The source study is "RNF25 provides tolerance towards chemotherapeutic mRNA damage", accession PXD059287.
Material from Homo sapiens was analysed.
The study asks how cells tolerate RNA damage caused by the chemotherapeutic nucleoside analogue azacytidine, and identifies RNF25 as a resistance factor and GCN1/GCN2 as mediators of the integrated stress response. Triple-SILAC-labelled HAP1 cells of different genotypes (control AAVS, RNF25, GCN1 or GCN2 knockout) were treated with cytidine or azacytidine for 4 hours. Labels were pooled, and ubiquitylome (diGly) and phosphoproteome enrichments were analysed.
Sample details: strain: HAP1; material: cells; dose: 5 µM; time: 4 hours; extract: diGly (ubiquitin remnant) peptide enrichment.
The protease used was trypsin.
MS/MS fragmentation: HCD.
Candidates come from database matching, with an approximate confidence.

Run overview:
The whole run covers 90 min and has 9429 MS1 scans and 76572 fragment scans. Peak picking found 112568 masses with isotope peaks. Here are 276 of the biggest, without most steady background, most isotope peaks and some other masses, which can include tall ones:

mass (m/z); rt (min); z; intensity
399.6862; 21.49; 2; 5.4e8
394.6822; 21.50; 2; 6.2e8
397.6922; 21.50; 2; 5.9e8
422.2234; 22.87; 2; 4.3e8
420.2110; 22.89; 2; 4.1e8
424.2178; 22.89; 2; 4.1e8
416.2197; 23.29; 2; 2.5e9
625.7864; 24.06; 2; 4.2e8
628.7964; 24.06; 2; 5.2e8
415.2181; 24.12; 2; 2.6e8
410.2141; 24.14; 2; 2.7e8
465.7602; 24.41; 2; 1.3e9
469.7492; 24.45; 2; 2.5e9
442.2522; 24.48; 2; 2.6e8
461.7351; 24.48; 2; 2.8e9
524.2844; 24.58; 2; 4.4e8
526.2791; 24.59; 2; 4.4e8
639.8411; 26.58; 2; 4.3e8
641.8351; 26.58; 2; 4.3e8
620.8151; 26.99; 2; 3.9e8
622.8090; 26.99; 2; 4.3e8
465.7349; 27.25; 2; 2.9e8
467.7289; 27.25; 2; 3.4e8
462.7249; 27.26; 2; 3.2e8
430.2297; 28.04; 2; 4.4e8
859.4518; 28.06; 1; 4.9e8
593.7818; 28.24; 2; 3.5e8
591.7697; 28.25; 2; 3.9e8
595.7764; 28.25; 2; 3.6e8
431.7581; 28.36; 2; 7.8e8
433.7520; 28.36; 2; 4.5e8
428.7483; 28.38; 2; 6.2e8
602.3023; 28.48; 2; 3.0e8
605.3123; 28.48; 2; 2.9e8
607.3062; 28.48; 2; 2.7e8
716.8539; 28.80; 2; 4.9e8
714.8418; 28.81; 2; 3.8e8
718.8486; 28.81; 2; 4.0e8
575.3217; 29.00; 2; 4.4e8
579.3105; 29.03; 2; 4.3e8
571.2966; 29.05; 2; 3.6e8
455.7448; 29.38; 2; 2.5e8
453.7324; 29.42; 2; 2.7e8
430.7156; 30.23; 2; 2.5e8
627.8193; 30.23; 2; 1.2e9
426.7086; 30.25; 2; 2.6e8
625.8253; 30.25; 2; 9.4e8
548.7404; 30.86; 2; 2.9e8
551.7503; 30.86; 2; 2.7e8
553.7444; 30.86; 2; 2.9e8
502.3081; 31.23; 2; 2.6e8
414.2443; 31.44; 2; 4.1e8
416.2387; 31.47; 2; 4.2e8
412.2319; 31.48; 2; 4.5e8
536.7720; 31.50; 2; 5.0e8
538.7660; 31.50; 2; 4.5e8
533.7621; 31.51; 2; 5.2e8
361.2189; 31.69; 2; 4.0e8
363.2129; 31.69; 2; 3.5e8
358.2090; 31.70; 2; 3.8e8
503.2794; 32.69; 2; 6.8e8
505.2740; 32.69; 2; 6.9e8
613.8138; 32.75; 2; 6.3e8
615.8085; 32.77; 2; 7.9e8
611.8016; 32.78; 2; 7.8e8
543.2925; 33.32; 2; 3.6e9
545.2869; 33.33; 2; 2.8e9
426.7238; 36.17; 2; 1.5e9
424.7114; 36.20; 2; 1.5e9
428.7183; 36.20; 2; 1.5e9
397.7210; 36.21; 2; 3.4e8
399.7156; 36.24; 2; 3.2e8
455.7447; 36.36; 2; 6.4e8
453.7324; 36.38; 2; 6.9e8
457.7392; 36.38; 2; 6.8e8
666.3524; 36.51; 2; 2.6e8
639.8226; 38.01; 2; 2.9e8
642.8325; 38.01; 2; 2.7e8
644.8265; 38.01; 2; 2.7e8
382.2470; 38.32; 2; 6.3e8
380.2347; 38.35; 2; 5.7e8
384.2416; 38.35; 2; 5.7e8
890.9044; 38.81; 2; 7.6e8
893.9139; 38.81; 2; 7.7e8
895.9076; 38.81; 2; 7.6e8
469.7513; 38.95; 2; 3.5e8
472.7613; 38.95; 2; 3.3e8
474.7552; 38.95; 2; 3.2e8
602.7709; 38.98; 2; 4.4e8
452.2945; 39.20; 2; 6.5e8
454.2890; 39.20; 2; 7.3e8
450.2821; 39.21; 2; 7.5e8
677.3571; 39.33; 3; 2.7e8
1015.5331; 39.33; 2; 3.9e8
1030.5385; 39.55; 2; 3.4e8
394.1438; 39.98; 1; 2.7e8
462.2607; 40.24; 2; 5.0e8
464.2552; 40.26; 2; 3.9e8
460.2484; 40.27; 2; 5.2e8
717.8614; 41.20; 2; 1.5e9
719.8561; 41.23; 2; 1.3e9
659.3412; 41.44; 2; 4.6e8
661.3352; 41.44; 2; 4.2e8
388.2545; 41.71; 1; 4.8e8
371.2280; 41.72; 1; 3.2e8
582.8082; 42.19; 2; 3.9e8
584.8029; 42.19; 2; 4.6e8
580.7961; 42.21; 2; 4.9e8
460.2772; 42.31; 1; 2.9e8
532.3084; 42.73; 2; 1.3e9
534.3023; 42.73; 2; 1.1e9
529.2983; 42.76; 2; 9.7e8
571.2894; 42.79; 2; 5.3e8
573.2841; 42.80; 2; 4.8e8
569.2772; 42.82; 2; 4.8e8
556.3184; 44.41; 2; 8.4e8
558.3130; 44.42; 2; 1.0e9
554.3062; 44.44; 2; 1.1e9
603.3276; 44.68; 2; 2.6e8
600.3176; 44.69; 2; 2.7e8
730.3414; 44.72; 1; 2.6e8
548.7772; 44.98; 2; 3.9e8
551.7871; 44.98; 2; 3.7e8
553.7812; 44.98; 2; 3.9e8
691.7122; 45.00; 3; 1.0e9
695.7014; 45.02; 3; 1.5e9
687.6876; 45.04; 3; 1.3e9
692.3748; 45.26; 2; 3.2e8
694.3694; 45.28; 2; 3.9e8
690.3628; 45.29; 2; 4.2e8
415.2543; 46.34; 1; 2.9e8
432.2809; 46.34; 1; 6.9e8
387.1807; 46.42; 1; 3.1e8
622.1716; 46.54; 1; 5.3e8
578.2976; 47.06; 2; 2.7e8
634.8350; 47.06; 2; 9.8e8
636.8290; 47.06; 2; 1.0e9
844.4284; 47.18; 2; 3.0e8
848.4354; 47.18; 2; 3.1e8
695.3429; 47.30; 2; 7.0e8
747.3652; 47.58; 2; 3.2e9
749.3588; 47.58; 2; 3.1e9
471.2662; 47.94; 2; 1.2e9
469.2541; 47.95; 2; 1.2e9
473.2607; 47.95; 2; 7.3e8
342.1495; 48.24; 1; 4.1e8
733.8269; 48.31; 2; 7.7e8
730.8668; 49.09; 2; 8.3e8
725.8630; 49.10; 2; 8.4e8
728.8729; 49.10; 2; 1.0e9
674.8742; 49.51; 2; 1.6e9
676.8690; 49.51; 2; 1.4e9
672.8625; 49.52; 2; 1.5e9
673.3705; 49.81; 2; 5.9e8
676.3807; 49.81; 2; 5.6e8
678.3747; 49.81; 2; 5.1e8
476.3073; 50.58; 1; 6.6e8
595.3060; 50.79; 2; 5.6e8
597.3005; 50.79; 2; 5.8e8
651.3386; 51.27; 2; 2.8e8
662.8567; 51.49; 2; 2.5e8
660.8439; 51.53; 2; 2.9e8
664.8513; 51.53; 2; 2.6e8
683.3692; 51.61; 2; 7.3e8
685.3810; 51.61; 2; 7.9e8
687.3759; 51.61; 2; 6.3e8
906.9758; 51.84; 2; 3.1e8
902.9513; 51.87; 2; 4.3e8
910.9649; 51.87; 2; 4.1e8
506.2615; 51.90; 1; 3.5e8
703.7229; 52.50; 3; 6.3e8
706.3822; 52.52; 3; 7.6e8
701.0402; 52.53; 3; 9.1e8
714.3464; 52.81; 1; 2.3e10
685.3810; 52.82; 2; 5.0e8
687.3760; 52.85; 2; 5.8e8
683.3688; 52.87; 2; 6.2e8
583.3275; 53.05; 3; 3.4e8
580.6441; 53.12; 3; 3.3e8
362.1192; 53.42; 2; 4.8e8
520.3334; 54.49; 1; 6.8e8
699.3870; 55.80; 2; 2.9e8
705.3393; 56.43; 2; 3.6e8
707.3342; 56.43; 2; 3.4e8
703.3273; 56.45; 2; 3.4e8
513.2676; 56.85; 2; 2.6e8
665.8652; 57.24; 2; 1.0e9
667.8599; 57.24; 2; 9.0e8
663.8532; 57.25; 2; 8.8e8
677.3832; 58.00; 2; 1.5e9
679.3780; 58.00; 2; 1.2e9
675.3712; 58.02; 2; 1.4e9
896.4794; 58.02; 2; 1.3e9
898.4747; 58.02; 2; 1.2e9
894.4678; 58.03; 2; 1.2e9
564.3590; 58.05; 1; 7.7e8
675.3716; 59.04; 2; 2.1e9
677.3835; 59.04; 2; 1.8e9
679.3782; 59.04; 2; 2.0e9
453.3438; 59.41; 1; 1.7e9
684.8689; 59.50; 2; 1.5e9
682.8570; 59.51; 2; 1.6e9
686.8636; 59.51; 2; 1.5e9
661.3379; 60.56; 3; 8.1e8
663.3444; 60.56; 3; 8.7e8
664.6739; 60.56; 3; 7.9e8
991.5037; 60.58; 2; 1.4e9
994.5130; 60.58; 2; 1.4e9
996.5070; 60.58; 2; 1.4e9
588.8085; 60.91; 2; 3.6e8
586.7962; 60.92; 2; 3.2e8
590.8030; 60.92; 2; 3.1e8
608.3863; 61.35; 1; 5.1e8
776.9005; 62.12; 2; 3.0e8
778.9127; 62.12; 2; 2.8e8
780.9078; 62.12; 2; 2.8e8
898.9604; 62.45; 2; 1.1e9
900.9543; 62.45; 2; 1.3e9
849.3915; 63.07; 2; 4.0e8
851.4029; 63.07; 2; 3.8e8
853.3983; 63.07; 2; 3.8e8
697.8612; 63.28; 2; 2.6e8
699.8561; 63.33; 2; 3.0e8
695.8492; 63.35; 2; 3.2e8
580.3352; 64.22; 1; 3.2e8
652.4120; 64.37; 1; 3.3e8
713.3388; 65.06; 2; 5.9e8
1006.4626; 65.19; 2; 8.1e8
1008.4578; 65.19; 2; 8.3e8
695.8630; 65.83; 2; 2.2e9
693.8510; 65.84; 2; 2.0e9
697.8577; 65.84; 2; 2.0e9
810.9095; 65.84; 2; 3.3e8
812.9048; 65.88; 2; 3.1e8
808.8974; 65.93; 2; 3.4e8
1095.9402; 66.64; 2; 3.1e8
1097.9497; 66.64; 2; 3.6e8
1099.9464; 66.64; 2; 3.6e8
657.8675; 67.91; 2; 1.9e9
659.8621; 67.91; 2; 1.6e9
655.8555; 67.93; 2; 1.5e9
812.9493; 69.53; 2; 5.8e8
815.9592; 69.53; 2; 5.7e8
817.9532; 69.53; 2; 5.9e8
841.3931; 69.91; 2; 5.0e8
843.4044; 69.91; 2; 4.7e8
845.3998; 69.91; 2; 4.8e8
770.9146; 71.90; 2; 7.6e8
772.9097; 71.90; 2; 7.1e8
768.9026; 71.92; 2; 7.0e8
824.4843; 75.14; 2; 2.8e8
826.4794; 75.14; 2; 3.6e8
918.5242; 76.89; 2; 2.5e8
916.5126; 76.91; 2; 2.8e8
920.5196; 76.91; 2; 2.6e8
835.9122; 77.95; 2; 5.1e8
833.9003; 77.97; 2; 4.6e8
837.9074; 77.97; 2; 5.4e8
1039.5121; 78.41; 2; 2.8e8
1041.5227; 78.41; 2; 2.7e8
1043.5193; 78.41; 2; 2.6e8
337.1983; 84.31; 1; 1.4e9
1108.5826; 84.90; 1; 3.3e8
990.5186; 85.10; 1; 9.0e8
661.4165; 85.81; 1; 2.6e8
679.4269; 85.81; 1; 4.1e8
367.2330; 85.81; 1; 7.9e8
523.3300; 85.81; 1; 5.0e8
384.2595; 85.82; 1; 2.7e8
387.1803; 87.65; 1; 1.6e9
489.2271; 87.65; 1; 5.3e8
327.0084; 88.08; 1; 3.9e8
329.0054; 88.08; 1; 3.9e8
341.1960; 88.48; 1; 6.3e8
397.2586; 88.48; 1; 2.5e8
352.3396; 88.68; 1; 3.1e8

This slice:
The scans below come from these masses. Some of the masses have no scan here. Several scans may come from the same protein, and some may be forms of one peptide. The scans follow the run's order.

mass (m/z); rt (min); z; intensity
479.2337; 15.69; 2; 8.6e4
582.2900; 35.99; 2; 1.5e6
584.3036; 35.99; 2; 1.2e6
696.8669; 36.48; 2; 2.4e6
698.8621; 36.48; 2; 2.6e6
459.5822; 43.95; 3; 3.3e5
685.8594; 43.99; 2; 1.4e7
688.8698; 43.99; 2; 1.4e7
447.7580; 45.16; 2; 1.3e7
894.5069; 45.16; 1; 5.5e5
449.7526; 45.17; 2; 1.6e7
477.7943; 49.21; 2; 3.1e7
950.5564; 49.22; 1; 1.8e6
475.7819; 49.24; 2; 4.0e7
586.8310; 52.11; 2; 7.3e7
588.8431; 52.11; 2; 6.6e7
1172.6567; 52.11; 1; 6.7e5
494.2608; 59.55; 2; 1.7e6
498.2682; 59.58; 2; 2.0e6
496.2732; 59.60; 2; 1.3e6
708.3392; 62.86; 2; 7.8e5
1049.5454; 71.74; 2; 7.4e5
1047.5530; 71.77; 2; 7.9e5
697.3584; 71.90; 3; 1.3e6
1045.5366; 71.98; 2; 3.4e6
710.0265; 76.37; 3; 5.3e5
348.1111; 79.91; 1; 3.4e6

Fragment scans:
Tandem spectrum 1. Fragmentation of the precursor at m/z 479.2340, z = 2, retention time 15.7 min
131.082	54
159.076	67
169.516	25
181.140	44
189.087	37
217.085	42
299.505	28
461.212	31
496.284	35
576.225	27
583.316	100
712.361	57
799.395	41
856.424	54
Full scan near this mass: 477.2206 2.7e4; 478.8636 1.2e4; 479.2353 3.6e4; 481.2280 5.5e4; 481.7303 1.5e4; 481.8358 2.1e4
Proposed peptide: TGSESSIDR[Label:13C(6)] (99%)
From: Coatomer subunit gamma-1 (COPG1, Q9Y678)
Marked peaks: 583.316 [y5]; 159.076 [b2]; 712.361 [y6]; 131.082 [a2]; 856.424 [y8]; 181.140 [y1]; 217.085 [int(SE)]; 799.395 [y7]; 189.087 [int(SE-CO)]; 496.284 [y4]

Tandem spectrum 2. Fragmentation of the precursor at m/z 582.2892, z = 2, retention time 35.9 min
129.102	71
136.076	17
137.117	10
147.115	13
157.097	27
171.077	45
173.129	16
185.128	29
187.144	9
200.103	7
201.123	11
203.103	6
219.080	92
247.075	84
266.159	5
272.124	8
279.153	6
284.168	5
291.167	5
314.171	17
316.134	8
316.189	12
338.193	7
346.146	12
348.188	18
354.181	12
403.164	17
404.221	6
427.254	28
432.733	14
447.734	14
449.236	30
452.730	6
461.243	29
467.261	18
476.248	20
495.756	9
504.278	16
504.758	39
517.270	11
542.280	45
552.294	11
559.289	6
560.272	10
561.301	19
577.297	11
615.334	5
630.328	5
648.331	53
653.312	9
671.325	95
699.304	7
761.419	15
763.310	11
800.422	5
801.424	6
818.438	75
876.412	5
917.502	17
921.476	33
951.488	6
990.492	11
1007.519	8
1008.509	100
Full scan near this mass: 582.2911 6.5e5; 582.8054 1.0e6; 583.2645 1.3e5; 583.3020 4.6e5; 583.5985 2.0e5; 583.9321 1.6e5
Proposed peptide: DMVGIAQTGSGK (99%)
From: Probable ATP-dependent RNA helicase DDX17 (DDX17, Q92841)
Marked peaks: 219.080 [a2]; 247.075 [b2]; 818.438 [y9]; 129.102 [y1-H2O]; 648.331 [y7]; 449.236 [y5]; 348.188 [y4]; 917.502 [y10]; 403.164 [b4]; 761.419 [y8]; 147.115 [y1]; 346.146 [b3]; 577.297 [y6]; 560.272 [y6-NH3]; 559.289 [y6-H2O]; 800.422 [y9-H2O]; 291.167 [y3]; 630.328 [y7-H2O]

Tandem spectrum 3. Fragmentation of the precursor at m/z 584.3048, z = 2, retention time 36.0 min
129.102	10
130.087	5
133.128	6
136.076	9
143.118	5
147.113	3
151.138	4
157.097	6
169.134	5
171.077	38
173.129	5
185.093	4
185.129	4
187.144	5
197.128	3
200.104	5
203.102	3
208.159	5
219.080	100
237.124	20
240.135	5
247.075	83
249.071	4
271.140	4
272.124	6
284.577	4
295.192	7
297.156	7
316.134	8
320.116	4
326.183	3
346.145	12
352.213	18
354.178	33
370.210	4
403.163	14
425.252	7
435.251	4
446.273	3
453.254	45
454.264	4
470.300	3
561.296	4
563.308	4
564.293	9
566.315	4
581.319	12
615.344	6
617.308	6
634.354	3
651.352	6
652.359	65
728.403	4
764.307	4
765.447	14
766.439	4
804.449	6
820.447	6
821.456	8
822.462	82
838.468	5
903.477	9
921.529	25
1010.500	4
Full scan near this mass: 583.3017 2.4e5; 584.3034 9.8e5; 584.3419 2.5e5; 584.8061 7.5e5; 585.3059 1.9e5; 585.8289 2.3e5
Compared with scan 2, this peptide measures about 4.03 Da heavier. Shared peaks include scan 2's b2, b3 and b4. Shifted by that mass: that scan's y3 to 295.192, y4 to 352.213, y6 to 581.319, y7 to 652.359, y8 to 765.447.
Proposed peptide: DMVGIAQTGSGK[Label:2H(4)] (99%)
From: Probable ATP-dependent RNA helicase DDX17 (DDX17, Q92841)
Marked peaks: 219.080 [a2]; 247.075 [b2]; 822.462 [y9]; 652.359 [y7]; 453.254 [y5]; 921.529 [y10]; 352.213 [y4]; 765.447 [y8]; 403.163 [b4]; 581.319 [y6]; 346.145 [b3]; 129.102 [int(VG-CO)]; 564.293 [y6-NH3]; 295.192 [y3]; 157.097 [int(VG)]; 133.128 [y1-H2O]; 804.449 [y9-H2O]; 208.159 [y2]; 200.104 [int(AQ)]; 563.308 [y6-H2O]; 370.210 [int(GIAQ)]; 151.138 [y1]; 435.251 [y5-H2O]; 185.129 [int(IA)]; 634.354 [y7-H2O]

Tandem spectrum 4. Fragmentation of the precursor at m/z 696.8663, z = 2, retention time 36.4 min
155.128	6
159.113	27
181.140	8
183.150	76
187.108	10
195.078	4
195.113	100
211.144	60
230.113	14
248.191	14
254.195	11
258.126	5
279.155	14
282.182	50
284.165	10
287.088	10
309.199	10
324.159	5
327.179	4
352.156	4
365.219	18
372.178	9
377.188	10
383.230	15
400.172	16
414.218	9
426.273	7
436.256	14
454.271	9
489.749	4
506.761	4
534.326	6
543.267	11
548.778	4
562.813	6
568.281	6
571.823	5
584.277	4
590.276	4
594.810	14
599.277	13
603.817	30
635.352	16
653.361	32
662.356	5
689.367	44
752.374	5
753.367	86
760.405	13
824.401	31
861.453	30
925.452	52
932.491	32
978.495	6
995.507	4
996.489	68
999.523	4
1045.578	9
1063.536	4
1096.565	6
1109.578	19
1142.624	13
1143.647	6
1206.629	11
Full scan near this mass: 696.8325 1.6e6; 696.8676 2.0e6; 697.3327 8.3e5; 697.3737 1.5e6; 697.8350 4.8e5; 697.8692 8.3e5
Proposed peptide: SVPLATAPM[Oxidation]AEQR[Label:13C(6)] (99%)
From: Coatomer subunit gamma-1 (COPG1, Q9Y678)
Marked peaks: 753.367 [y6]; 996.489 [y9]; 925.452 [y8]; 282.182 [int(PLA)]; 689.367 [y6-CH4SO]; 932.491 [y9-CH4SO]; 824.401 [y7]; 861.453 [y8-CH4SO]; 603.817 [y11(2+)]; 159.113 [a2]; 1109.578 [y10]; 383.230 [int(PLAT)]; 594.810 [y11-H2O(2+)]; 1142.624 [y11-CH4SO]; 760.405 [y7-CH4SO]; 1206.629 [y11]; 377.188 [y6(2+)]; 187.108 [b2]; 284.165 [b3]; 309.199 [y2]; 1045.578 [y10-CH4SO]; 181.140 [y1]

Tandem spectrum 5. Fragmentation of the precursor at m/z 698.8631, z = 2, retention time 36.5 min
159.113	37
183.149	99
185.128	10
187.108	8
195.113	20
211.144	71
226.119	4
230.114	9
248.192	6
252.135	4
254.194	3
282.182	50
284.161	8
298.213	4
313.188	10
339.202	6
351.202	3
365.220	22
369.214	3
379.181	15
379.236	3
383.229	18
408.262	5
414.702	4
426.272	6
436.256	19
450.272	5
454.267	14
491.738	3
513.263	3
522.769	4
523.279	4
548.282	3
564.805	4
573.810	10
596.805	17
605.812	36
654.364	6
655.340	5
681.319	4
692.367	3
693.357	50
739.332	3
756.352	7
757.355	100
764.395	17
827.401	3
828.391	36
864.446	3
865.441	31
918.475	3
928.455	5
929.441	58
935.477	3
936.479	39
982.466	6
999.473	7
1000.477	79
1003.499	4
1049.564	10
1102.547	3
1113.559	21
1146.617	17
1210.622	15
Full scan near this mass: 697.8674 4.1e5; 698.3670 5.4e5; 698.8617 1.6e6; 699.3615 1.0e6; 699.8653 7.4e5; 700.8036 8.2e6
Relative to scan 4, the neutral mass is about 3.99 Da heavier. Recurring here: that scan's b2 and b3. Moved by the same mass, divided by the ion's charge: that scan's y1 to 185.128, y2 to 313.188, y6 to 757.355, y6(2+) to 379.181, y7 to 828.391.
Proposed peptide: SVPLATAPM[Oxidation]AEQR[Label:13C(6)15N(4)] (99%)
From: Coatomer subunit gamma-1 (COPG1, Q9Y678)
Marked peaks: 757.355 [y6]; 183.149 [int(PL-CO)]; 1000.477 [y9]; 211.144 [int(PL)]; 929.441 [y8]; 282.182 [int(PLA)]; 693.357 [y6-CH4SO]; 936.479 [y9-CH4SO]; 159.113 [a2]; 828.391 [y7]; 605.812 [y11(2+)]; 865.441 [y8-CH4SO]; 1113.559 [y10]; 383.229 [int(PLAT)]; 1146.617 [y11-CH4SO]; 764.395 [y7-CH4SO]; 596.805 [y11-H2O(2+)]; 379.181 [y6(2+)]; 1210.622 [y11]; 454.267 [int(PLATA)]; 313.188 [y2]; 573.810 [y11-CH4SO(2+)]; 185.128 [y1]; 1049.564 [y10-CH4SO]; 187.108 [b2]; 284.161 [b3]; 982.466 [y9-H2O]; 450.272 [b5-H2O]; 655.340 [y12(2+)]; 414.702 [y7(2+)]; 491.738 [y9-H2O(2+)]; 548.282 [y10-H2O(2+)]; 379.236 [b4-H2O]; 513.263 [y4]

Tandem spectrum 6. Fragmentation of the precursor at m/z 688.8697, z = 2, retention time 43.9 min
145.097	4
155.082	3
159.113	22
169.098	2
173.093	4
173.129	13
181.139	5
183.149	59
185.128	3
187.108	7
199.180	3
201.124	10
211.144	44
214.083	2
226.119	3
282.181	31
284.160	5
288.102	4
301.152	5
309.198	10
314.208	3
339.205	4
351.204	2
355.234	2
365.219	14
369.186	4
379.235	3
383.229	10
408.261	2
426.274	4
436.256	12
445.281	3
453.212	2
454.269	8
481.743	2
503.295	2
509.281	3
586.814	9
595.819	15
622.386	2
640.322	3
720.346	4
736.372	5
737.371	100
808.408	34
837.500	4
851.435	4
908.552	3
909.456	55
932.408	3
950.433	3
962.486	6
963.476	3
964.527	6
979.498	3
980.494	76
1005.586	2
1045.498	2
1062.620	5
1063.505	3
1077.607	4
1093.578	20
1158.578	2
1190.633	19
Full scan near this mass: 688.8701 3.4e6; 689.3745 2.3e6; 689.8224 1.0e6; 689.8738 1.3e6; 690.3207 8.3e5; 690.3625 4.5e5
Against scan 4, this peptide measures about 15.99 Da lighter. Shared peaks include that scan's b2, b3, y1 and y2. Shifted by that mass, divided by the ion's charge: scan 4's y6 to 737.371, y6(2+) to 369.186, y7 to 808.408, y8 to 909.456, y9 to 980.494.
Proposed peptide: SVPLATAPMAEQR[Label:13C(6)] (99%)
From: Coatomer subunit gamma-1 (COPG1, Q9Y678)
Marked peaks: 737.371 [y6]; 980.494 [y9]; 183.149 [int(PL-CO)]; 909.456 [y8]; 211.144 [int(PL)]; 808.408 [y7]; 282.181 [int(PLA)]; 159.113 [a2]; 1093.578 [y10]; 1190.633 [y11]; 595.819 [y11(2+)]; 309.198 [y2]; 383.229 [int(PLAT)]; 586.814 [y11-H2O(2+)]; 454.269 [int(PLATA)]; 187.108 [b2]; 962.486 [y9-H2O]; 284.160 [b3]; 181.139 [y1]; 173.093 [int(AT)]; 720.346 [y6-NH3]; 369.186 [y6(2+)]; 145.097 [int(AT-CO)]; 155.082 [int(AT-H2O)]; 963.476 [y9-NH3]; 640.322 [y5]; 509.281 [y4]; 379.235 [b4-H2O]; 185.128 [int(LA)]; 169.098 [b2-H2O]; 481.743 [y9-H2O(2+)]

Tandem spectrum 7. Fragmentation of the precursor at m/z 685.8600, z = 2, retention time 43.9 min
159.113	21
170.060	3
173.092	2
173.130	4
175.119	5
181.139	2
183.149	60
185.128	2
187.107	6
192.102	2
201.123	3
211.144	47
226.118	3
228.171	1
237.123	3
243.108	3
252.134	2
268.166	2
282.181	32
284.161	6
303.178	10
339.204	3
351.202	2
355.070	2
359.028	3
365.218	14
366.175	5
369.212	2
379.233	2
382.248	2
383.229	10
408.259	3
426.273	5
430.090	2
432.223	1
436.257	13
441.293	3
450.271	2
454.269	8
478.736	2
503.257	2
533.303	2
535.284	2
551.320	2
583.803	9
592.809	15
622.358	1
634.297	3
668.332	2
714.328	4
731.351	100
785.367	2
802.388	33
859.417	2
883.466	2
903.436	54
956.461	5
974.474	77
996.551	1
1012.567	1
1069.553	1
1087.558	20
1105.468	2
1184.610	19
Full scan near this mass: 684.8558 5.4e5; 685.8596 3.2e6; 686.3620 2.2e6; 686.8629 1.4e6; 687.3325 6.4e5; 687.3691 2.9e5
Compared with scan 6, the neutral mass is about 6.02 Da lighter. Shared peaks include that scan's b2 and b3. Shifted by that mass: that scan's y1 to 175.119, y2 to 303.178, y4 to 503.257, y5 to 634.297, y6 to 731.351.
Proposed peptide: SVPLATAPMAEQR (99%)
From: Coatomer subunit gamma-1 (COPG1, Q9Y678)
Marked peaks: 731.351 [y6]; 974.474 [y9]; 183.149 [int(PL-CO)]; 903.436 [y8]; 211.144 [int(PL)]; 802.388 [y7]; 282.181 [int(PLA)]; 159.113 [a2]; 1087.558 [y10]; 1184.610 [y11]; 592.809 [y11(2+)]; 303.178 [y2]; 383.229 [int(PLAT)]; 583.803 [y11-H2O(2+)]; 454.269 [int(PLATA)]; 187.107 [b2]; 284.161 [b3]; 175.119 [y1]; 956.461 [y9-H2O]; 366.175 [y6(2+)]; 714.328 [y6-NH3]; 634.297 [y5]; 503.257 [y4]; 478.736 [y9-H2O(2+)]; 173.092 [int(AT)]; 185.128 [int(LA)]; 379.233 [b4-H2O]; 785.367 [y7-NH3]; 450.271 [b5-H2O]; 551.320 [b6-H2O]; 1069.553 [y10-H2O]; 622.358 [b7-H2O]; 432.223 [y3]

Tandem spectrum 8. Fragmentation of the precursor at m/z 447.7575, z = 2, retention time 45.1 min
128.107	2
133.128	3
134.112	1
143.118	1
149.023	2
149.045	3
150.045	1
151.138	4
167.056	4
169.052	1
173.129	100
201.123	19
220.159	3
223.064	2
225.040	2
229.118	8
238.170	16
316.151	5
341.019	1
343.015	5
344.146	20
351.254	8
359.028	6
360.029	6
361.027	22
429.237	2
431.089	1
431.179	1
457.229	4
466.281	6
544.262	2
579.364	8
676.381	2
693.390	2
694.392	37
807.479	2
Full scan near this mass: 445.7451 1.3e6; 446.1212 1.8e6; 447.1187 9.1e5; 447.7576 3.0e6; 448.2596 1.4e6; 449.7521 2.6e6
Proposed peptide: SLDLDISK[Label:2H(4)] (99%)
From: 3-ketoacyl-CoA thiolase, mitochondrial (ACAA2, P42765)
Marked peaks: 173.129 [a2]; 694.392 [y6]; 344.146 [int(DLD)]; 201.123 [b2]; 238.170 [y2]; 579.364 [y5]; 351.254 [y3]; 229.118 [int(LD)]; 466.281 [y4]; 316.151 [b3]; 151.138 [y1]; 457.229 [int(LDLD)]; 133.128 [y1-H2O]; 220.159 [y2-H2O]; 429.237 [b4]; 544.262 [b5]; 807.479 [y7]; 676.381 [y6-H2O]; 134.112 [y1-NH3]

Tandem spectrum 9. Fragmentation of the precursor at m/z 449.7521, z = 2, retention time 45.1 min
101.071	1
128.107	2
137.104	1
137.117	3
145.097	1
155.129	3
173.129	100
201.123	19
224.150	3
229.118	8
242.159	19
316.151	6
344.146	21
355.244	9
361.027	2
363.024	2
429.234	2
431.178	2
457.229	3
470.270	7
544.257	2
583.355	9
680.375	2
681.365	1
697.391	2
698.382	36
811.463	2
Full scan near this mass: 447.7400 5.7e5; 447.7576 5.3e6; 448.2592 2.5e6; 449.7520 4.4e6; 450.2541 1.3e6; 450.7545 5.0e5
Against scan 8, the neutral mass is about 3.99 Da heavier. Recurring here: that scan's b2, b3, b4 and b5. Shifted by that mass: scan 8's y1 to 155.129, y2 to 242.159, y3 to 355.244, y4 to 470.270, y5 to 583.355.
Proposed peptide: SLDLDISK[Label:13C(6)15N(2)] (99%)
From: 3-ketoacyl-CoA thiolase, mitochondrial (ACAA2, P42765)
Marked peaks: 173.129 [a2]; 698.382 [y6]; 344.146 [int(DLD)]; 201.123 [b2]; 242.159 [y2]; 355.244 [y3]; 583.355 [y5]; 229.118 [int(LD)]; 470.270 [y4]; 316.151 [b3]; 137.117 [y1-H2O]; 224.150 [y2-H2O]; 457.229 [int(LDLD)]; 155.129 [y1]; 429.234 [b4]; 680.375 [y6-H2O]; 544.257 [b5]; 811.463 [y7]

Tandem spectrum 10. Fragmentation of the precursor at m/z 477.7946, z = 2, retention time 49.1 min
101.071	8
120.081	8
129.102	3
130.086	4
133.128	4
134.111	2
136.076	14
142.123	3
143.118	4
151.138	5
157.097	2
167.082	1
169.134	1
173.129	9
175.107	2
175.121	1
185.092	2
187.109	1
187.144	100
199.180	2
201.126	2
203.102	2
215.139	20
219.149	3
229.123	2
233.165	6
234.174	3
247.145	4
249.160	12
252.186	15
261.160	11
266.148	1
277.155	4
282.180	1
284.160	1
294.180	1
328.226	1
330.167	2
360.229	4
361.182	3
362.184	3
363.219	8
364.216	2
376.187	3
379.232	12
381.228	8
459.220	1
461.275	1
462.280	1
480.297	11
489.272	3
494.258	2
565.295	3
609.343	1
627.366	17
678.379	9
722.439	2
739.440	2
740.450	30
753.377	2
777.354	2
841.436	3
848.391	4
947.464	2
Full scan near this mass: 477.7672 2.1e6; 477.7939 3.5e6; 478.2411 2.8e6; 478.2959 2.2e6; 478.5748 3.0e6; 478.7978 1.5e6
Proposed peptide: TIIFVETK[Label:2H(4)] (99%)
From: Probable ATP-dependent RNA helicase DDX17 (DDX17, Q92841)
Marked peaks: 187.144 [a2]; 740.450 [y6]; 215.139 [b2]; 627.366 [y5]; 252.186 [y2]; 261.160 [int(IF)]; 480.297 [y4]; 363.219 [y3-H2O]; 120.081 [F immonium]; 381.228 [y3]; 233.165 [int(IF-CO)]; 151.138 [y1]; 360.229 [int(IFV)]; 247.145 [int(FV)]; 133.128 [y1-H2O]; 219.149 [int(FV-CO)]; 234.174 [y2-H2O]; 489.272 [int(IFVE)]; 376.187 [int(FVE)]; 330.167 [int(VET)]; 134.111 [y1-NH3]; 722.439 [y6-H2O]; 328.226 [b3]

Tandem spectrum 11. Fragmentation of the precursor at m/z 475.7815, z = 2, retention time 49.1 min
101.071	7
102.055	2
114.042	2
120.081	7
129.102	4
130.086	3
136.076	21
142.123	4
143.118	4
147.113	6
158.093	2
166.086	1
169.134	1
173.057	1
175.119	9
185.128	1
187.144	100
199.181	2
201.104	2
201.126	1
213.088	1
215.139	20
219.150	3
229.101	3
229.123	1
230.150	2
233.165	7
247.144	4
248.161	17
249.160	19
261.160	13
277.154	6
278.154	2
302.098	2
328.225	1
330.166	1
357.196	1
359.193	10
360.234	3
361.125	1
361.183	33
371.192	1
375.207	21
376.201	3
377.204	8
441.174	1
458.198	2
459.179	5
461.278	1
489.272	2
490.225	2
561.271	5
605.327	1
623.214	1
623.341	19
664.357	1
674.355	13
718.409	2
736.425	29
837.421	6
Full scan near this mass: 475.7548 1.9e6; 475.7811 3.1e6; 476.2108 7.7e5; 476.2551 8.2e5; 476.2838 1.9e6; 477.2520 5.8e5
Relative to scan 10, the neutral mass is about 4.03 Da lighter. The peaks in common include that scan's b2 and b3. Moved by the same mass: that scan's y1 to 147.113, y2 to 248.161, y3 to 377.204, y5 to 623.341, y6 to 736.425.
Proposed peptide: TIIFVETK (99%)
From: Probable ATP-dependent RNA helicase DDX17 (DDX17, Q92841)
Marked peaks: 187.144 [a2]; 736.425 [y6]; 215.139 [b2]; 623.341 [y5]; 248.161 [y2]; 261.160 [int(IF)]; 359.193 [y3-H2O]; 377.204 [y3]; 233.165 [int(IF-CO)]; 120.081 [F immonium]; 147.113 [y1]; 129.102 [y1-H2O]; 247.144 [int(FV)]; 219.150 [int(FV-CO)]; 130.086 [y1-NH3]; 230.150 [y2-H2O]; 489.272 [int(IFVE)]; 718.409 [y6-H2O]; 102.055 [E immonium]; 605.327 [y5-H2O]; 328.225 [b3]; 330.166 [int(VET)]
Likely also present: LYLADPMK (2+, m/z 475.76): 277.154 [b2]; 278.154 [y2]; 375.207 [y3]; 461.278 [b4]; 561.271 [y5]; 674.355 [y6]; 837.421 [y7]

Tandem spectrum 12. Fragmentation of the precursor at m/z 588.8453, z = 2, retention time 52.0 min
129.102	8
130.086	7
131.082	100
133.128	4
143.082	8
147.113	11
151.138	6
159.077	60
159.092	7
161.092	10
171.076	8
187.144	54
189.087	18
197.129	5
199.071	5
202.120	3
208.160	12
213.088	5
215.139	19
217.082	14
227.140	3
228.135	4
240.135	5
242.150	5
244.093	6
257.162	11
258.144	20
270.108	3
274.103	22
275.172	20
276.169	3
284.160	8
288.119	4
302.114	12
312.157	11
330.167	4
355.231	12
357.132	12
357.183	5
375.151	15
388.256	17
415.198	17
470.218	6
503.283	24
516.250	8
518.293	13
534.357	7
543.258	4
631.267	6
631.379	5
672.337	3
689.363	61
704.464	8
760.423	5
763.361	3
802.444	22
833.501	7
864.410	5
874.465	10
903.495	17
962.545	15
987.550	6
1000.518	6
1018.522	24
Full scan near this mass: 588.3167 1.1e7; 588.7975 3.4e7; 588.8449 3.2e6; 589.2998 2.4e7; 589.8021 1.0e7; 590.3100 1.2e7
Proposed peptide: TLEEAVGNIVK[Label:2H(4)] (70%); else other (30%)
From: Coatomer subunit gamma-1 (COPG1, Q9Y678), if the peptide is right
Marked peaks: 187.144 [a2]; 215.139 [b2]; 962.545 [y9]; 704.464 [y7]; 833.501 [y8]; 534.357 [y5]; 151.138 [y1]; 197.129 [b2-H2O]; 133.128 [y1-H2O]

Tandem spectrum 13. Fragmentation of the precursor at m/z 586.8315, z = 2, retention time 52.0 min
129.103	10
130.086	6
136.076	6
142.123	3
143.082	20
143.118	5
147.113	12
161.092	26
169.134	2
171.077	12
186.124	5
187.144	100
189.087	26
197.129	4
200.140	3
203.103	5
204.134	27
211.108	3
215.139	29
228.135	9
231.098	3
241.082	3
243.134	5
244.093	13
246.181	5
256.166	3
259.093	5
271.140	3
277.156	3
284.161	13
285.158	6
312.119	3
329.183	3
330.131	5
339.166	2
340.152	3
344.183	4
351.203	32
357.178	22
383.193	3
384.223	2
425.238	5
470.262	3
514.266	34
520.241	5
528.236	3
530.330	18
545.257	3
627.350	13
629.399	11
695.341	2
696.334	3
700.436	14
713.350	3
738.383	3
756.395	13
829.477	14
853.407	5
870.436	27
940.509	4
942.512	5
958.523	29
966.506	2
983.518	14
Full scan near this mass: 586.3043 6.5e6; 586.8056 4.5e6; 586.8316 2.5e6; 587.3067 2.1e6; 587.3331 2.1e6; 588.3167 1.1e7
Proposed peptide: TLEEAVGNIVK (99%)
From: Coatomer subunit gamma-1 (COPG1, Q9Y678)
Marked peaks: 187.144 [a2]; 215.139 [b2]; 958.523 [y9]; 357.178 [int(EAVG)]; 530.330 [y5]; 829.477 [y8]; 700.436 [y7]; 147.113 [y1]; 629.399 [y6]; 129.103 [y1-H2O]; 228.135 [int(AVG)]; 130.086 [y1-NH3]; 285.158 [int(GNI)]; 246.181 [y2]; 330.131 [int(EEA)]; 940.509 [y9-H2O]; 344.183 [b3]; 197.129 [b2-H2O]; 312.119 [int(EEA-H2O)]; 271.140 [int(VGN)]; 384.223 [int(VGNI)]

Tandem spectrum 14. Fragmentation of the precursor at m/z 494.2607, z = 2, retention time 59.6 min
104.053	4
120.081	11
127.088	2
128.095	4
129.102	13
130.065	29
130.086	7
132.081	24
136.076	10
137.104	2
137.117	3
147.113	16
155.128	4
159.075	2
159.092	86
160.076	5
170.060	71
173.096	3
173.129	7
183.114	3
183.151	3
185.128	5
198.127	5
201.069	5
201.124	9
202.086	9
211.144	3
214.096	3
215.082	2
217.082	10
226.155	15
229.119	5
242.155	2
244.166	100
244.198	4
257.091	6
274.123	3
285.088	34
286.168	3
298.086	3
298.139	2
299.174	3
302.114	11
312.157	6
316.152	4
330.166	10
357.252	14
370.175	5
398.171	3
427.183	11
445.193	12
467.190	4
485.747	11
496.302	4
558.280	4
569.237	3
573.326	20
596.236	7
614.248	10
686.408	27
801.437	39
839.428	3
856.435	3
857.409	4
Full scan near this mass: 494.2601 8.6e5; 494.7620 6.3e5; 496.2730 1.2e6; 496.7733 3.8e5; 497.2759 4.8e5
Proposed peptide: WDLSELPK (99%)
From: Probable ATP-dependent RNA helicase DDX17 (DDX17, Q92841)
Marked peaks: 244.166 [y2]; 159.092 [W immonium]; 801.437 [y7]; 686.408 [y6]; 573.326 [y5]; 147.113 [y1]; 226.155 [y2-H2O]; 357.252 [y3]; 129.102 [y1-H2O]; 445.193 [int(DLSE)]; 302.114 [b2]; 485.747 [precursor-NH3(2+)]; 217.082 [int(SE)]; 330.166 [int(LSE)]; 201.124 [int(LS)]; 173.129 [int(LS-CO)]; 130.086 [y1-NH3]; 312.157 [int(LSE-H2O)]; 229.119 [int(DL)]; 316.152 [int(DLS)]; 211.144 [int(LP)]; 183.151 [int(LP-CO)]; 183.114 [int(LS-H2O)]; 274.123 [a2]; 298.139 [int(DLS-H2O)]

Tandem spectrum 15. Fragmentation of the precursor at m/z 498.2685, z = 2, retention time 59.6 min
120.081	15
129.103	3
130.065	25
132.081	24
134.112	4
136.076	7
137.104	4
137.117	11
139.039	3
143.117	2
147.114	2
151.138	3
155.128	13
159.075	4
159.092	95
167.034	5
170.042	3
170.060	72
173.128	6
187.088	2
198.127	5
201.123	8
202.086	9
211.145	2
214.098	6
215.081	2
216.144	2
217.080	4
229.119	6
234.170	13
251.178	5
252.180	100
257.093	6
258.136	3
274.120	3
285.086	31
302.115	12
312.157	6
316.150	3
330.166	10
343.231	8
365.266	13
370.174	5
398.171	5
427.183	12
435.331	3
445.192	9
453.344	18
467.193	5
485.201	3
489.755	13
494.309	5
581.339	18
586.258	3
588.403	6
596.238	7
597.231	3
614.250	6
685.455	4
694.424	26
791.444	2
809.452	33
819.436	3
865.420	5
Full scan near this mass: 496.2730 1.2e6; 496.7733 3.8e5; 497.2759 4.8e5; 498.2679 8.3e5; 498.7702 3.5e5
Compared with scan 14, this peptide measures about 8.02 Da heavier. The peaks in common include that scan's b2. Moved by the same mass: scan 14's y1 to 155.128, y2 to 252.180, y3 to 365.266, y5 to 581.339, y6 to 694.424.
Proposed peptide: WDLSELPK[Label:13C(6)15N(2)] (99%)
From: Probable ATP-dependent RNA helicase DDX17 (DDX17, Q92841)
Marked peaks: 252.180 [y2]; 159.092 [W immonium]; 809.452 [y7]; 694.424 [y6]; 581.339 [y5]; 365.266 [y3]; 155.128 [y1]; 234.170 [y2-H2O]; 489.755 [precursor-NH3(2+)]; 302.115 [b2]; 137.117 [y1-H2O]; 330.166 [int(LSE)]; 445.192 [int(DLSE)]; 201.123 [int(LS)]; 312.157 [int(LSE-H2O)]; 229.119 [int(DL)]; 173.128 [int(LS-CO)]; 494.309 [y4]; 274.120 [a2]; 316.150 [int(DLS)]; 211.145 [int(LP)]; 791.444 [y7-H2O]

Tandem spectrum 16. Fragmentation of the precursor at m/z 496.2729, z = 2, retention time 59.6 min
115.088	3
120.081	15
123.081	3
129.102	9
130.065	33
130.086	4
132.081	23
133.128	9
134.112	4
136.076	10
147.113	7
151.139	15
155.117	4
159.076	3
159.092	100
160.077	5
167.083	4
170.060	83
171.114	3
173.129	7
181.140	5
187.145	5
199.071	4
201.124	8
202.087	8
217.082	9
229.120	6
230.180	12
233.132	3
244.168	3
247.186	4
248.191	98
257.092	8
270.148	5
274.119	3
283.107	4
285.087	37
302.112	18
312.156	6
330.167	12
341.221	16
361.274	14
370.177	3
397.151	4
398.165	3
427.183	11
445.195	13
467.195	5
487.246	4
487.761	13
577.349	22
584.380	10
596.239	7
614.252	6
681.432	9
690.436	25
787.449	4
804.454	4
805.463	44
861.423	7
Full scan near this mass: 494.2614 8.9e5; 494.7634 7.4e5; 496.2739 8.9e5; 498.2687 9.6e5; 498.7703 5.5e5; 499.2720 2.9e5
Against scan 14, this peptide measures about 4.02 Da heavier. Recurring here: scan 14's b2. Shifted by that mass: scan 14's y1 to 151.139, y2 to 248.191, y3 to 361.274, y5 to 577.349, y6 to 690.436.
Proposed peptide: WDLSELPK[Label:2H(4)] (99%)
From: Probable ATP-dependent RNA helicase DDX17 (DDX17, Q92841)
Marked peaks: 159.092 [W immonium]; 248.191 [y2]; 805.463 [y7]; 690.436 [y6]; 577.349 [y5]; 302.112 [b2]; 151.139 [y1]; 361.274 [y3]; 445.195 [int(DLSE)]; 487.761 [precursor-NH3(2+)]; 330.167 [int(LSE)]; 230.180 [y2-H2O]; 217.082 [int(SE)]; 133.128 [y1-H2O]; 201.124 [int(LS)]; 173.129 [int(LS-CO)]; 312.156 [int(LSE-H2O)]; 229.120 [int(DL)]; 199.071 [int(SE-H2O)]; 787.449 [y7-H2O]; 134.112 [y1-NH3]; 274.119 [a2]

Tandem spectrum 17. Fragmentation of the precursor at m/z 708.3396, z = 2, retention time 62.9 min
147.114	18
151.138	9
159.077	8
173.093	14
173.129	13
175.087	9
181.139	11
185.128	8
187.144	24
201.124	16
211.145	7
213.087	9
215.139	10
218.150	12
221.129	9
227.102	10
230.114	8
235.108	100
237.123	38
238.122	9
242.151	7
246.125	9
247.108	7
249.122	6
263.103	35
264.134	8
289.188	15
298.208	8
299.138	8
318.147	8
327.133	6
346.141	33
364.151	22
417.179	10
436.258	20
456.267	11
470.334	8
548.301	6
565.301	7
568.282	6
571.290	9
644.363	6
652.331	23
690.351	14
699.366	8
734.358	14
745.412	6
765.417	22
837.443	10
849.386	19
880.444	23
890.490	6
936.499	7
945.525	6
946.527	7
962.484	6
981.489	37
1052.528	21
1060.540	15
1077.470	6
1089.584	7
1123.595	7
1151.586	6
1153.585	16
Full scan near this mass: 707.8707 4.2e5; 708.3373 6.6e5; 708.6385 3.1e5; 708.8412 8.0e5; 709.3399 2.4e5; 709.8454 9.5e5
Proposed peptide: DFTATDLSEFAAK (99%)
From: 3-ketoacyl-CoA thiolase, mitochondrial (ACAA2, P42765)
Marked peaks: 235.108 [a2]; 981.489 [y9]; 263.103 [b2]; 346.141 [b3-H2O]; 880.444 [y8]; 652.331 [y6]; 765.417 [y7]; 364.151 [b3]; 1052.528 [y10]; 436.258 [y4]; 147.114 [y1]; 201.124 [y2-NH3]; 1153.585 [y11]; 289.188 [y3]; 173.093 [int(TA)]; 218.150 [y2]; 417.179 [b4-H2O]; 221.129 [int(FT-CO)]; 565.301 [y5]; 568.282 [y11-H2O(2+)]; 249.122 [int(FT)]

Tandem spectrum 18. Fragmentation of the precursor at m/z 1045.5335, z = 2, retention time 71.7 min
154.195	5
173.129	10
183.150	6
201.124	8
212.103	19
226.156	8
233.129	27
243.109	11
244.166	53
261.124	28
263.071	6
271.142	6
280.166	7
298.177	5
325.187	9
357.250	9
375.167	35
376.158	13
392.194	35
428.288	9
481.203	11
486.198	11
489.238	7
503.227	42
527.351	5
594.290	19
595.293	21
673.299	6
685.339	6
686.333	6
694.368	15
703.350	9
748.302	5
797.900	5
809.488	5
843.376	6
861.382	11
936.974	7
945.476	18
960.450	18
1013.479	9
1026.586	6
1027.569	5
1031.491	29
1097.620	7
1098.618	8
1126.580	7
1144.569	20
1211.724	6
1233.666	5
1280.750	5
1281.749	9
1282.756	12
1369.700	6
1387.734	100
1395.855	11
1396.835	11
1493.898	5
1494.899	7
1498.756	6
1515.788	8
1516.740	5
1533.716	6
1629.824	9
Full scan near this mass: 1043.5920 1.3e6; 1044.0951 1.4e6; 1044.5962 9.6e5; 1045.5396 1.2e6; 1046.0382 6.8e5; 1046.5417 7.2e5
Proposed peptide: SLPYNQPGTC[+125.0477]YTLVALPK (90%)
From: Coatomer subunit gamma-1 (COPG1, Q9Y678)
Marked peaks: 1387.734 [y12]; 244.166 [y2]; 503.227 [int(PYNQ)]; 375.167 [int(PYN)]; 945.476 [y16(2+)]; 694.368 [y12(2+)]; 173.129 [a2]; 1629.824 [y14]; 357.250 [y3]; 703.350 [b6]; 428.288 [y4]; 1515.788 [y13]; 201.124 [b2]; 226.156 [y2-H2O]; 936.974 [y16-NH3(2+)]; 280.166 [b3-H2O]; 1498.756 [y13-NH3]; 685.339 [b6-H2O]; 527.351 [y5]; 298.177 [b3]; 1233.666 [y10]; 748.302 [int(PGTC[+125.0477]YT)]

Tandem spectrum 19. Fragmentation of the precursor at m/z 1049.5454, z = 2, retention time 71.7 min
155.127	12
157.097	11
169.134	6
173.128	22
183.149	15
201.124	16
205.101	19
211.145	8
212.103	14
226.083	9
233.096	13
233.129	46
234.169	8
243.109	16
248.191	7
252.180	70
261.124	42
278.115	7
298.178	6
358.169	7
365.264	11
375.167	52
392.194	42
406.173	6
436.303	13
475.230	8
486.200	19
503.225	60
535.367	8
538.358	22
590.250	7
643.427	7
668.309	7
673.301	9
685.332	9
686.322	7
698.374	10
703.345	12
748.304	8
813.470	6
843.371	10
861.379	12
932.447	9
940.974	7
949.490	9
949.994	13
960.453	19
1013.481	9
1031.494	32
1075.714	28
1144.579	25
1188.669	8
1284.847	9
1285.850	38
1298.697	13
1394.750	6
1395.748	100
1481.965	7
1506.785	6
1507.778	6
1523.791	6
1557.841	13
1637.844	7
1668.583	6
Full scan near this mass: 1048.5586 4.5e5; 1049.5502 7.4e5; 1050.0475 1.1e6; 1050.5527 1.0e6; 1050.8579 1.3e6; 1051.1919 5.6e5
Against scan 18, the neutral mass is about 8.02 Da heavier. The peaks in common include that scan's b2, b3 and b6. Moved by the same mass, divided by the ion's charge: scan 18's y3 to 365.264, y4 to 436.303, y5 to 535.367, y12 to 1395.748, y12(2+) to 698.374.
Proposed peptide: SLPYNQPGTC[+125.0477]YTLVALPK[+8.0142] (90%)
From: Coatomer subunit gamma-1 (COPG1, Q9Y678)
Marked peaks: 1395.748 [y12]; 252.180 [y2]; 503.225 [int(PYNQ)]; 375.167 [int(PYN)]; 173.128 [a2]; 201.124 [b2]; 436.303 [y4]; 949.994 [y16(2+) iso1]; 1298.697 [y11]; 703.345 [b6]; 155.127 [y1]; 365.264 [y3]; 698.374 [y12(2+)]; 949.490 [y16(2+)]; 685.332 [b6-H2O]; 234.169 [y2-H2O]; 535.367 [y5]; 940.974 [y16-NH3(2+)]; 686.322 [b6-NH3]; 1637.844 [y14]; 1507.778 [y13-NH3 iso1]; 406.173 [int(YNQ)]; 1506.785 [y13-NH3]; 1523.791 [y13]; 298.178 [b3]

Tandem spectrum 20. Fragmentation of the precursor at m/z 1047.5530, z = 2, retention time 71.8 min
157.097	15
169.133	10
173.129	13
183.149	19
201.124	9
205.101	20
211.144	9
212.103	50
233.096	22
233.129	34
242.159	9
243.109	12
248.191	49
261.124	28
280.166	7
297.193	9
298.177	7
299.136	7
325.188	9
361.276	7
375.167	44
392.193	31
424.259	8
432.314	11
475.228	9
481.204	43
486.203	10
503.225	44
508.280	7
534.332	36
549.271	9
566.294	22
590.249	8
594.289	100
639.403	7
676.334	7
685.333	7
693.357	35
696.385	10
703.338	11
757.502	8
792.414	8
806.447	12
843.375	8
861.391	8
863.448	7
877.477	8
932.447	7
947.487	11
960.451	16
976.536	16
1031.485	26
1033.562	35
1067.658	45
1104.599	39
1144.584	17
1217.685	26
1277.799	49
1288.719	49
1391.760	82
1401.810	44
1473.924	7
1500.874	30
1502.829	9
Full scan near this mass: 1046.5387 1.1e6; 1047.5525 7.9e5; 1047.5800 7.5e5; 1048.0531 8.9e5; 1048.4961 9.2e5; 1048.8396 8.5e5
Against scan 18, the neutral mass is about 4.04 Da heavier. Shared peaks include that scan's b2, b3 and b6. Moved by the same mass, divided by the ion's charge: that scan's y12 to 1391.760, y12(2+) to 696.385, y16(2+) to 947.487.
Proposed peptide: SLPYNQPGTC[+125.0477]YTLVALPK[+4.0251] (50%); else other (50%)
From: Coatomer subunit gamma-1 (COPG1, Q9Y678), if the peptide is right
Marked peaks: 1391.760 [y12]; 248.191 [y2]; 173.129 [a2]; 432.314 [y4]; 947.487 [y16(2+)]; 703.338 [b6]; 696.385 [y12(2+)]; 201.124 [b2]; 685.333 [b6-H2O]; 298.177 [b3]; 280.166 [b3-H2O]; 361.276 [y3]

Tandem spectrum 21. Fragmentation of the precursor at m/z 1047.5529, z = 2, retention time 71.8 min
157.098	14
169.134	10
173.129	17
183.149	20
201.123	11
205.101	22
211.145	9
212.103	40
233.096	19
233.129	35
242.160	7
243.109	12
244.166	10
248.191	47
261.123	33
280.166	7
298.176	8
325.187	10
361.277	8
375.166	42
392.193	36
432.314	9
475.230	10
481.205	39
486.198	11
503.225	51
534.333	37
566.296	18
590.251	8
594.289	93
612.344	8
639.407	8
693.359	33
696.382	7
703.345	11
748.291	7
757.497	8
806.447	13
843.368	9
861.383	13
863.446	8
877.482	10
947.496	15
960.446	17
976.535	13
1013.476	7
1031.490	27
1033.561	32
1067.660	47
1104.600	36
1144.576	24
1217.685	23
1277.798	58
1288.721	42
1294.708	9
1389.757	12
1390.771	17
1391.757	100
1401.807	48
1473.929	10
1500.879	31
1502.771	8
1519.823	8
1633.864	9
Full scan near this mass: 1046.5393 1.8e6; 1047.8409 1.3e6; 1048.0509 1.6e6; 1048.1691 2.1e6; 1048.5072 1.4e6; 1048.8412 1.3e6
Against scan 18, this peptide measures about 4.04 Da heavier. Shared peaks include that scan's b2, b3 and b6. Shifted by that mass, divided by the ion's charge: that scan's y12 to 1391.757, y12(2+) to 696.382, y13 to 1519.823, y14 to 1633.864, y16(2+) to 947.496.
Proposed peptide: SLPYNQPGTC[+125.0477]YTLVALPK[+4.0251] (90%)
From: Coatomer subunit gamma-1 (COPG1, Q9Y678)
Marked peaks: 1391.757 [y12]; 248.191 [y2]; 173.129 [a2]; 947.496 [y16(2+)]; 703.345 [b6]; 201.123 [b2]; 1633.864 [y14]; 432.314 [y4]; 1294.708 [y11]; 1519.823 [y13]; 361.277 [y3]; 298.176 [b3]; 696.382 [y12(2+)]; 280.166 [b3-H2O]

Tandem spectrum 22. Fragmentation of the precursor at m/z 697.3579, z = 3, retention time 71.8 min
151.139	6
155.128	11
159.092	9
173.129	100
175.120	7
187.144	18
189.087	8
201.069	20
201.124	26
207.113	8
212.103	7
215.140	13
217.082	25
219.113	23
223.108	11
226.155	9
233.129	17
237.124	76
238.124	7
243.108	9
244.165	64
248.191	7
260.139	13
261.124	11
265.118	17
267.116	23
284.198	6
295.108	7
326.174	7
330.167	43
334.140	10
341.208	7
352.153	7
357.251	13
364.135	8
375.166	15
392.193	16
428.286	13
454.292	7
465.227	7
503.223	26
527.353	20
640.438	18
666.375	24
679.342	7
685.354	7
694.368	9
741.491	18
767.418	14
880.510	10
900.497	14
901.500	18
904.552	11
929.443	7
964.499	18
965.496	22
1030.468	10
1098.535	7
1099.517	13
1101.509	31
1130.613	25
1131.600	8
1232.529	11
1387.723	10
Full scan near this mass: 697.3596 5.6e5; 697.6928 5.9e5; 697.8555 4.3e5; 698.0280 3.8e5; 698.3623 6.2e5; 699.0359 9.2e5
Same neutral mass as scan 18, at another charge and at about the same time. Recurring here: that scan's b2, y2, y3, y4, y5, y12 and y12(2+).
Proposed peptide: SLPYNQPGTC[+125.0477]YTLVALPK (90%)
From: Coatomer subunit gamma-1 (COPG1, Q9Y678)
Marked peaks: 173.129 [a2]; 244.165 [y2]; 503.223 [int(PYNQ)]; 201.124 [b2]; 527.353 [y5]; 640.438 [y6]; 741.491 [y7]; 375.166 [int(PYN)]; 428.286 [y4]; 357.251 [y3]; 904.552 [y8]; 1387.723 [y12]; 226.155 [y2-H2O]; 694.368 [y12(2+)]; 685.354 [y12-H2O(2+)]; 284.198 [int(LVA)]

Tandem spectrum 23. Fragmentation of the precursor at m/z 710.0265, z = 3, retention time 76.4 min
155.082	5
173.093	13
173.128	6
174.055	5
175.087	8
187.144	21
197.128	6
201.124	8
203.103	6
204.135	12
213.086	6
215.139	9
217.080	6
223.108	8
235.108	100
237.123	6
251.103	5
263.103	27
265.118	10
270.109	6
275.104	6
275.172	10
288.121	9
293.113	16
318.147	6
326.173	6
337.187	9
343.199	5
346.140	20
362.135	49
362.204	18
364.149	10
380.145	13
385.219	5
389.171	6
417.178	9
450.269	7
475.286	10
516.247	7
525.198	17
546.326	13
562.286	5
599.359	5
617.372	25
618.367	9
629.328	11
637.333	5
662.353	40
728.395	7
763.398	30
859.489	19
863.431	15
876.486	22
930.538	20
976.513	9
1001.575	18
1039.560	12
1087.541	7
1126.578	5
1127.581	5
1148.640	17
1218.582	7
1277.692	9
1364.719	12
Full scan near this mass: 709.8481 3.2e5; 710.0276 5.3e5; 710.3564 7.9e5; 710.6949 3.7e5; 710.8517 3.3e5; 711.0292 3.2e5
Relative to scan 17, this peptide measures about 712.39 Da heavier. Recurring here: scan 17's b2 and b3. Moved by the same mass: scan 17's y2 to 930.538 (y9 here), y3 to 1001.575 (y10 here), y4 to 1148.640 (y11 here), y5 to 1277.692 (y12 here), y6 to 1364.719 (y13 here).
Proposed peptide: DFTATDLSEFAAK[GG]AALSAGK (99%)
From: 3-ketoacyl-CoA thiolase, mitochondrial (ACAA2, P42765)
Marked peaks: 235.108 [a2]; 263.103 [b2]; 346.140 [b3-H2O]; 930.538 [y9]; 362.204 [y4]; 1001.575 [y10]; 1148.640 [y11]; 546.326 [y6]; 173.093 [y4-NH3(2+)]; 204.135 [y2]; 1364.719 [y13]; 364.149 [b3]; 275.172 [y3]; 475.286 [y5]; 1277.692 [y12]; 417.178 [b4-H2O]; 288.121 [int(ATD)]; 201.124 [int(LS)]; 173.128 [int(LS-CO)]; 270.109 [int(ATD-H2O)]; 599.359 [y7-H2O]; 343.199 [int(AALS)]; 385.219 [int(AAK[GG])]

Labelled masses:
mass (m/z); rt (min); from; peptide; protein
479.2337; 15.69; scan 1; TGSESSIDR[Label:13C(6)]; COPG1
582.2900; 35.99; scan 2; DMVGIAQTGSGK; DDX17
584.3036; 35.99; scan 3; DMVGIAQTGSGK[Label:2H(4)]; DDX17
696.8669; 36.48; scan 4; SVPLATAPM[Oxidation]AEQR[Label:13C(6)]; COPG1
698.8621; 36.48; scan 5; SVPLATAPM[Oxidation]AEQR[Label:13C(6)15N(4)]; COPG1
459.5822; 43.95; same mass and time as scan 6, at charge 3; SVPLATAPMAEQR[Label:13C(6)]; COPG1
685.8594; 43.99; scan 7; SVPLATAPMAEQR; COPG1
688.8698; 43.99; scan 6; SVPLATAPMAEQR[Label:13C(6)]; COPG1
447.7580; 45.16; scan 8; SLDLDISK[Label:2H(4)]; ACAA2
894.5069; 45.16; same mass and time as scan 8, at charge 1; SLDLDISK[Label:2H(4)]; ACAA2
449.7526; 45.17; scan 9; SLDLDISK[Label:13C(6)15N(2)]; ACAA2
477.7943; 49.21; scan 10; TIIFVETK[Label:2H(4)]; DDX17
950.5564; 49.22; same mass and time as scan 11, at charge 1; TIIFVETK; DDX17
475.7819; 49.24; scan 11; TIIFVETK; DDX17
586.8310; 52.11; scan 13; TLEEAVGNIVK; COPG1
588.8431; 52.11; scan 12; TLEEAVGNIVK[Label:2H(4)] (uncertain); COPG1, if the peptide is right
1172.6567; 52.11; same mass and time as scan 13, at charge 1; TLEEAVGNIVK; COPG1
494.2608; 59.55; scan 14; WDLSELPK; DDX17
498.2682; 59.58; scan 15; WDLSELPK[Label:13C(6)15N(2)]; DDX17
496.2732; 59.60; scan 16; WDLSELPK[Label:2H(4)]; DDX17
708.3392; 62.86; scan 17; DFTATDLSEFAAK; ACAA2
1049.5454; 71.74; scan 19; SLPYNQPGTC[+125.0477]YTLVALPK[+8.0142]; COPG1
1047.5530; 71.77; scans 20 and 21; SLPYNQPGTC[+125.0477]YTLVALPK[+4.0251]; COPG1
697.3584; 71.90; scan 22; SLPYNQPGTC[+125.0477]YTLVALPK; COPG1
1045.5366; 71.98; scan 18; SLPYNQPGTC[+125.0477]YTLVALPK; COPG1
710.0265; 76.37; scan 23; DFTATDLSEFAAK[GG]AALSAGK; ACAA2
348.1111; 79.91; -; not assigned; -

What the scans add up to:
- Scans 1, 4, 5, 6, 7, 13, 18, 19, 21 and 22: 4 peptides of Coatomer subunit gamma-1 (COPG1, Q9Y678). These scans cover residues 351-359, 578-590, 697-714 and 796-806 of its 874 residues. Scans 12 and 20 may belong here too.
- Scans 2, 3, 10, 11, 14, 15 and 16: 3 peptides of Probable ATP-dependent RNA helicase DDX17 (DDX17, Q92841). These scans cover residues 122-129, 210-221 and 421-428 of its 729 residues.
- Scans 8, 9, 17 and 23: 3 peptides of 3-ketoacyl-CoA thiolase, mitochondrial (ACAA2, P42765). These scans cover residues 26-45 and 333-340 of its 397 residues.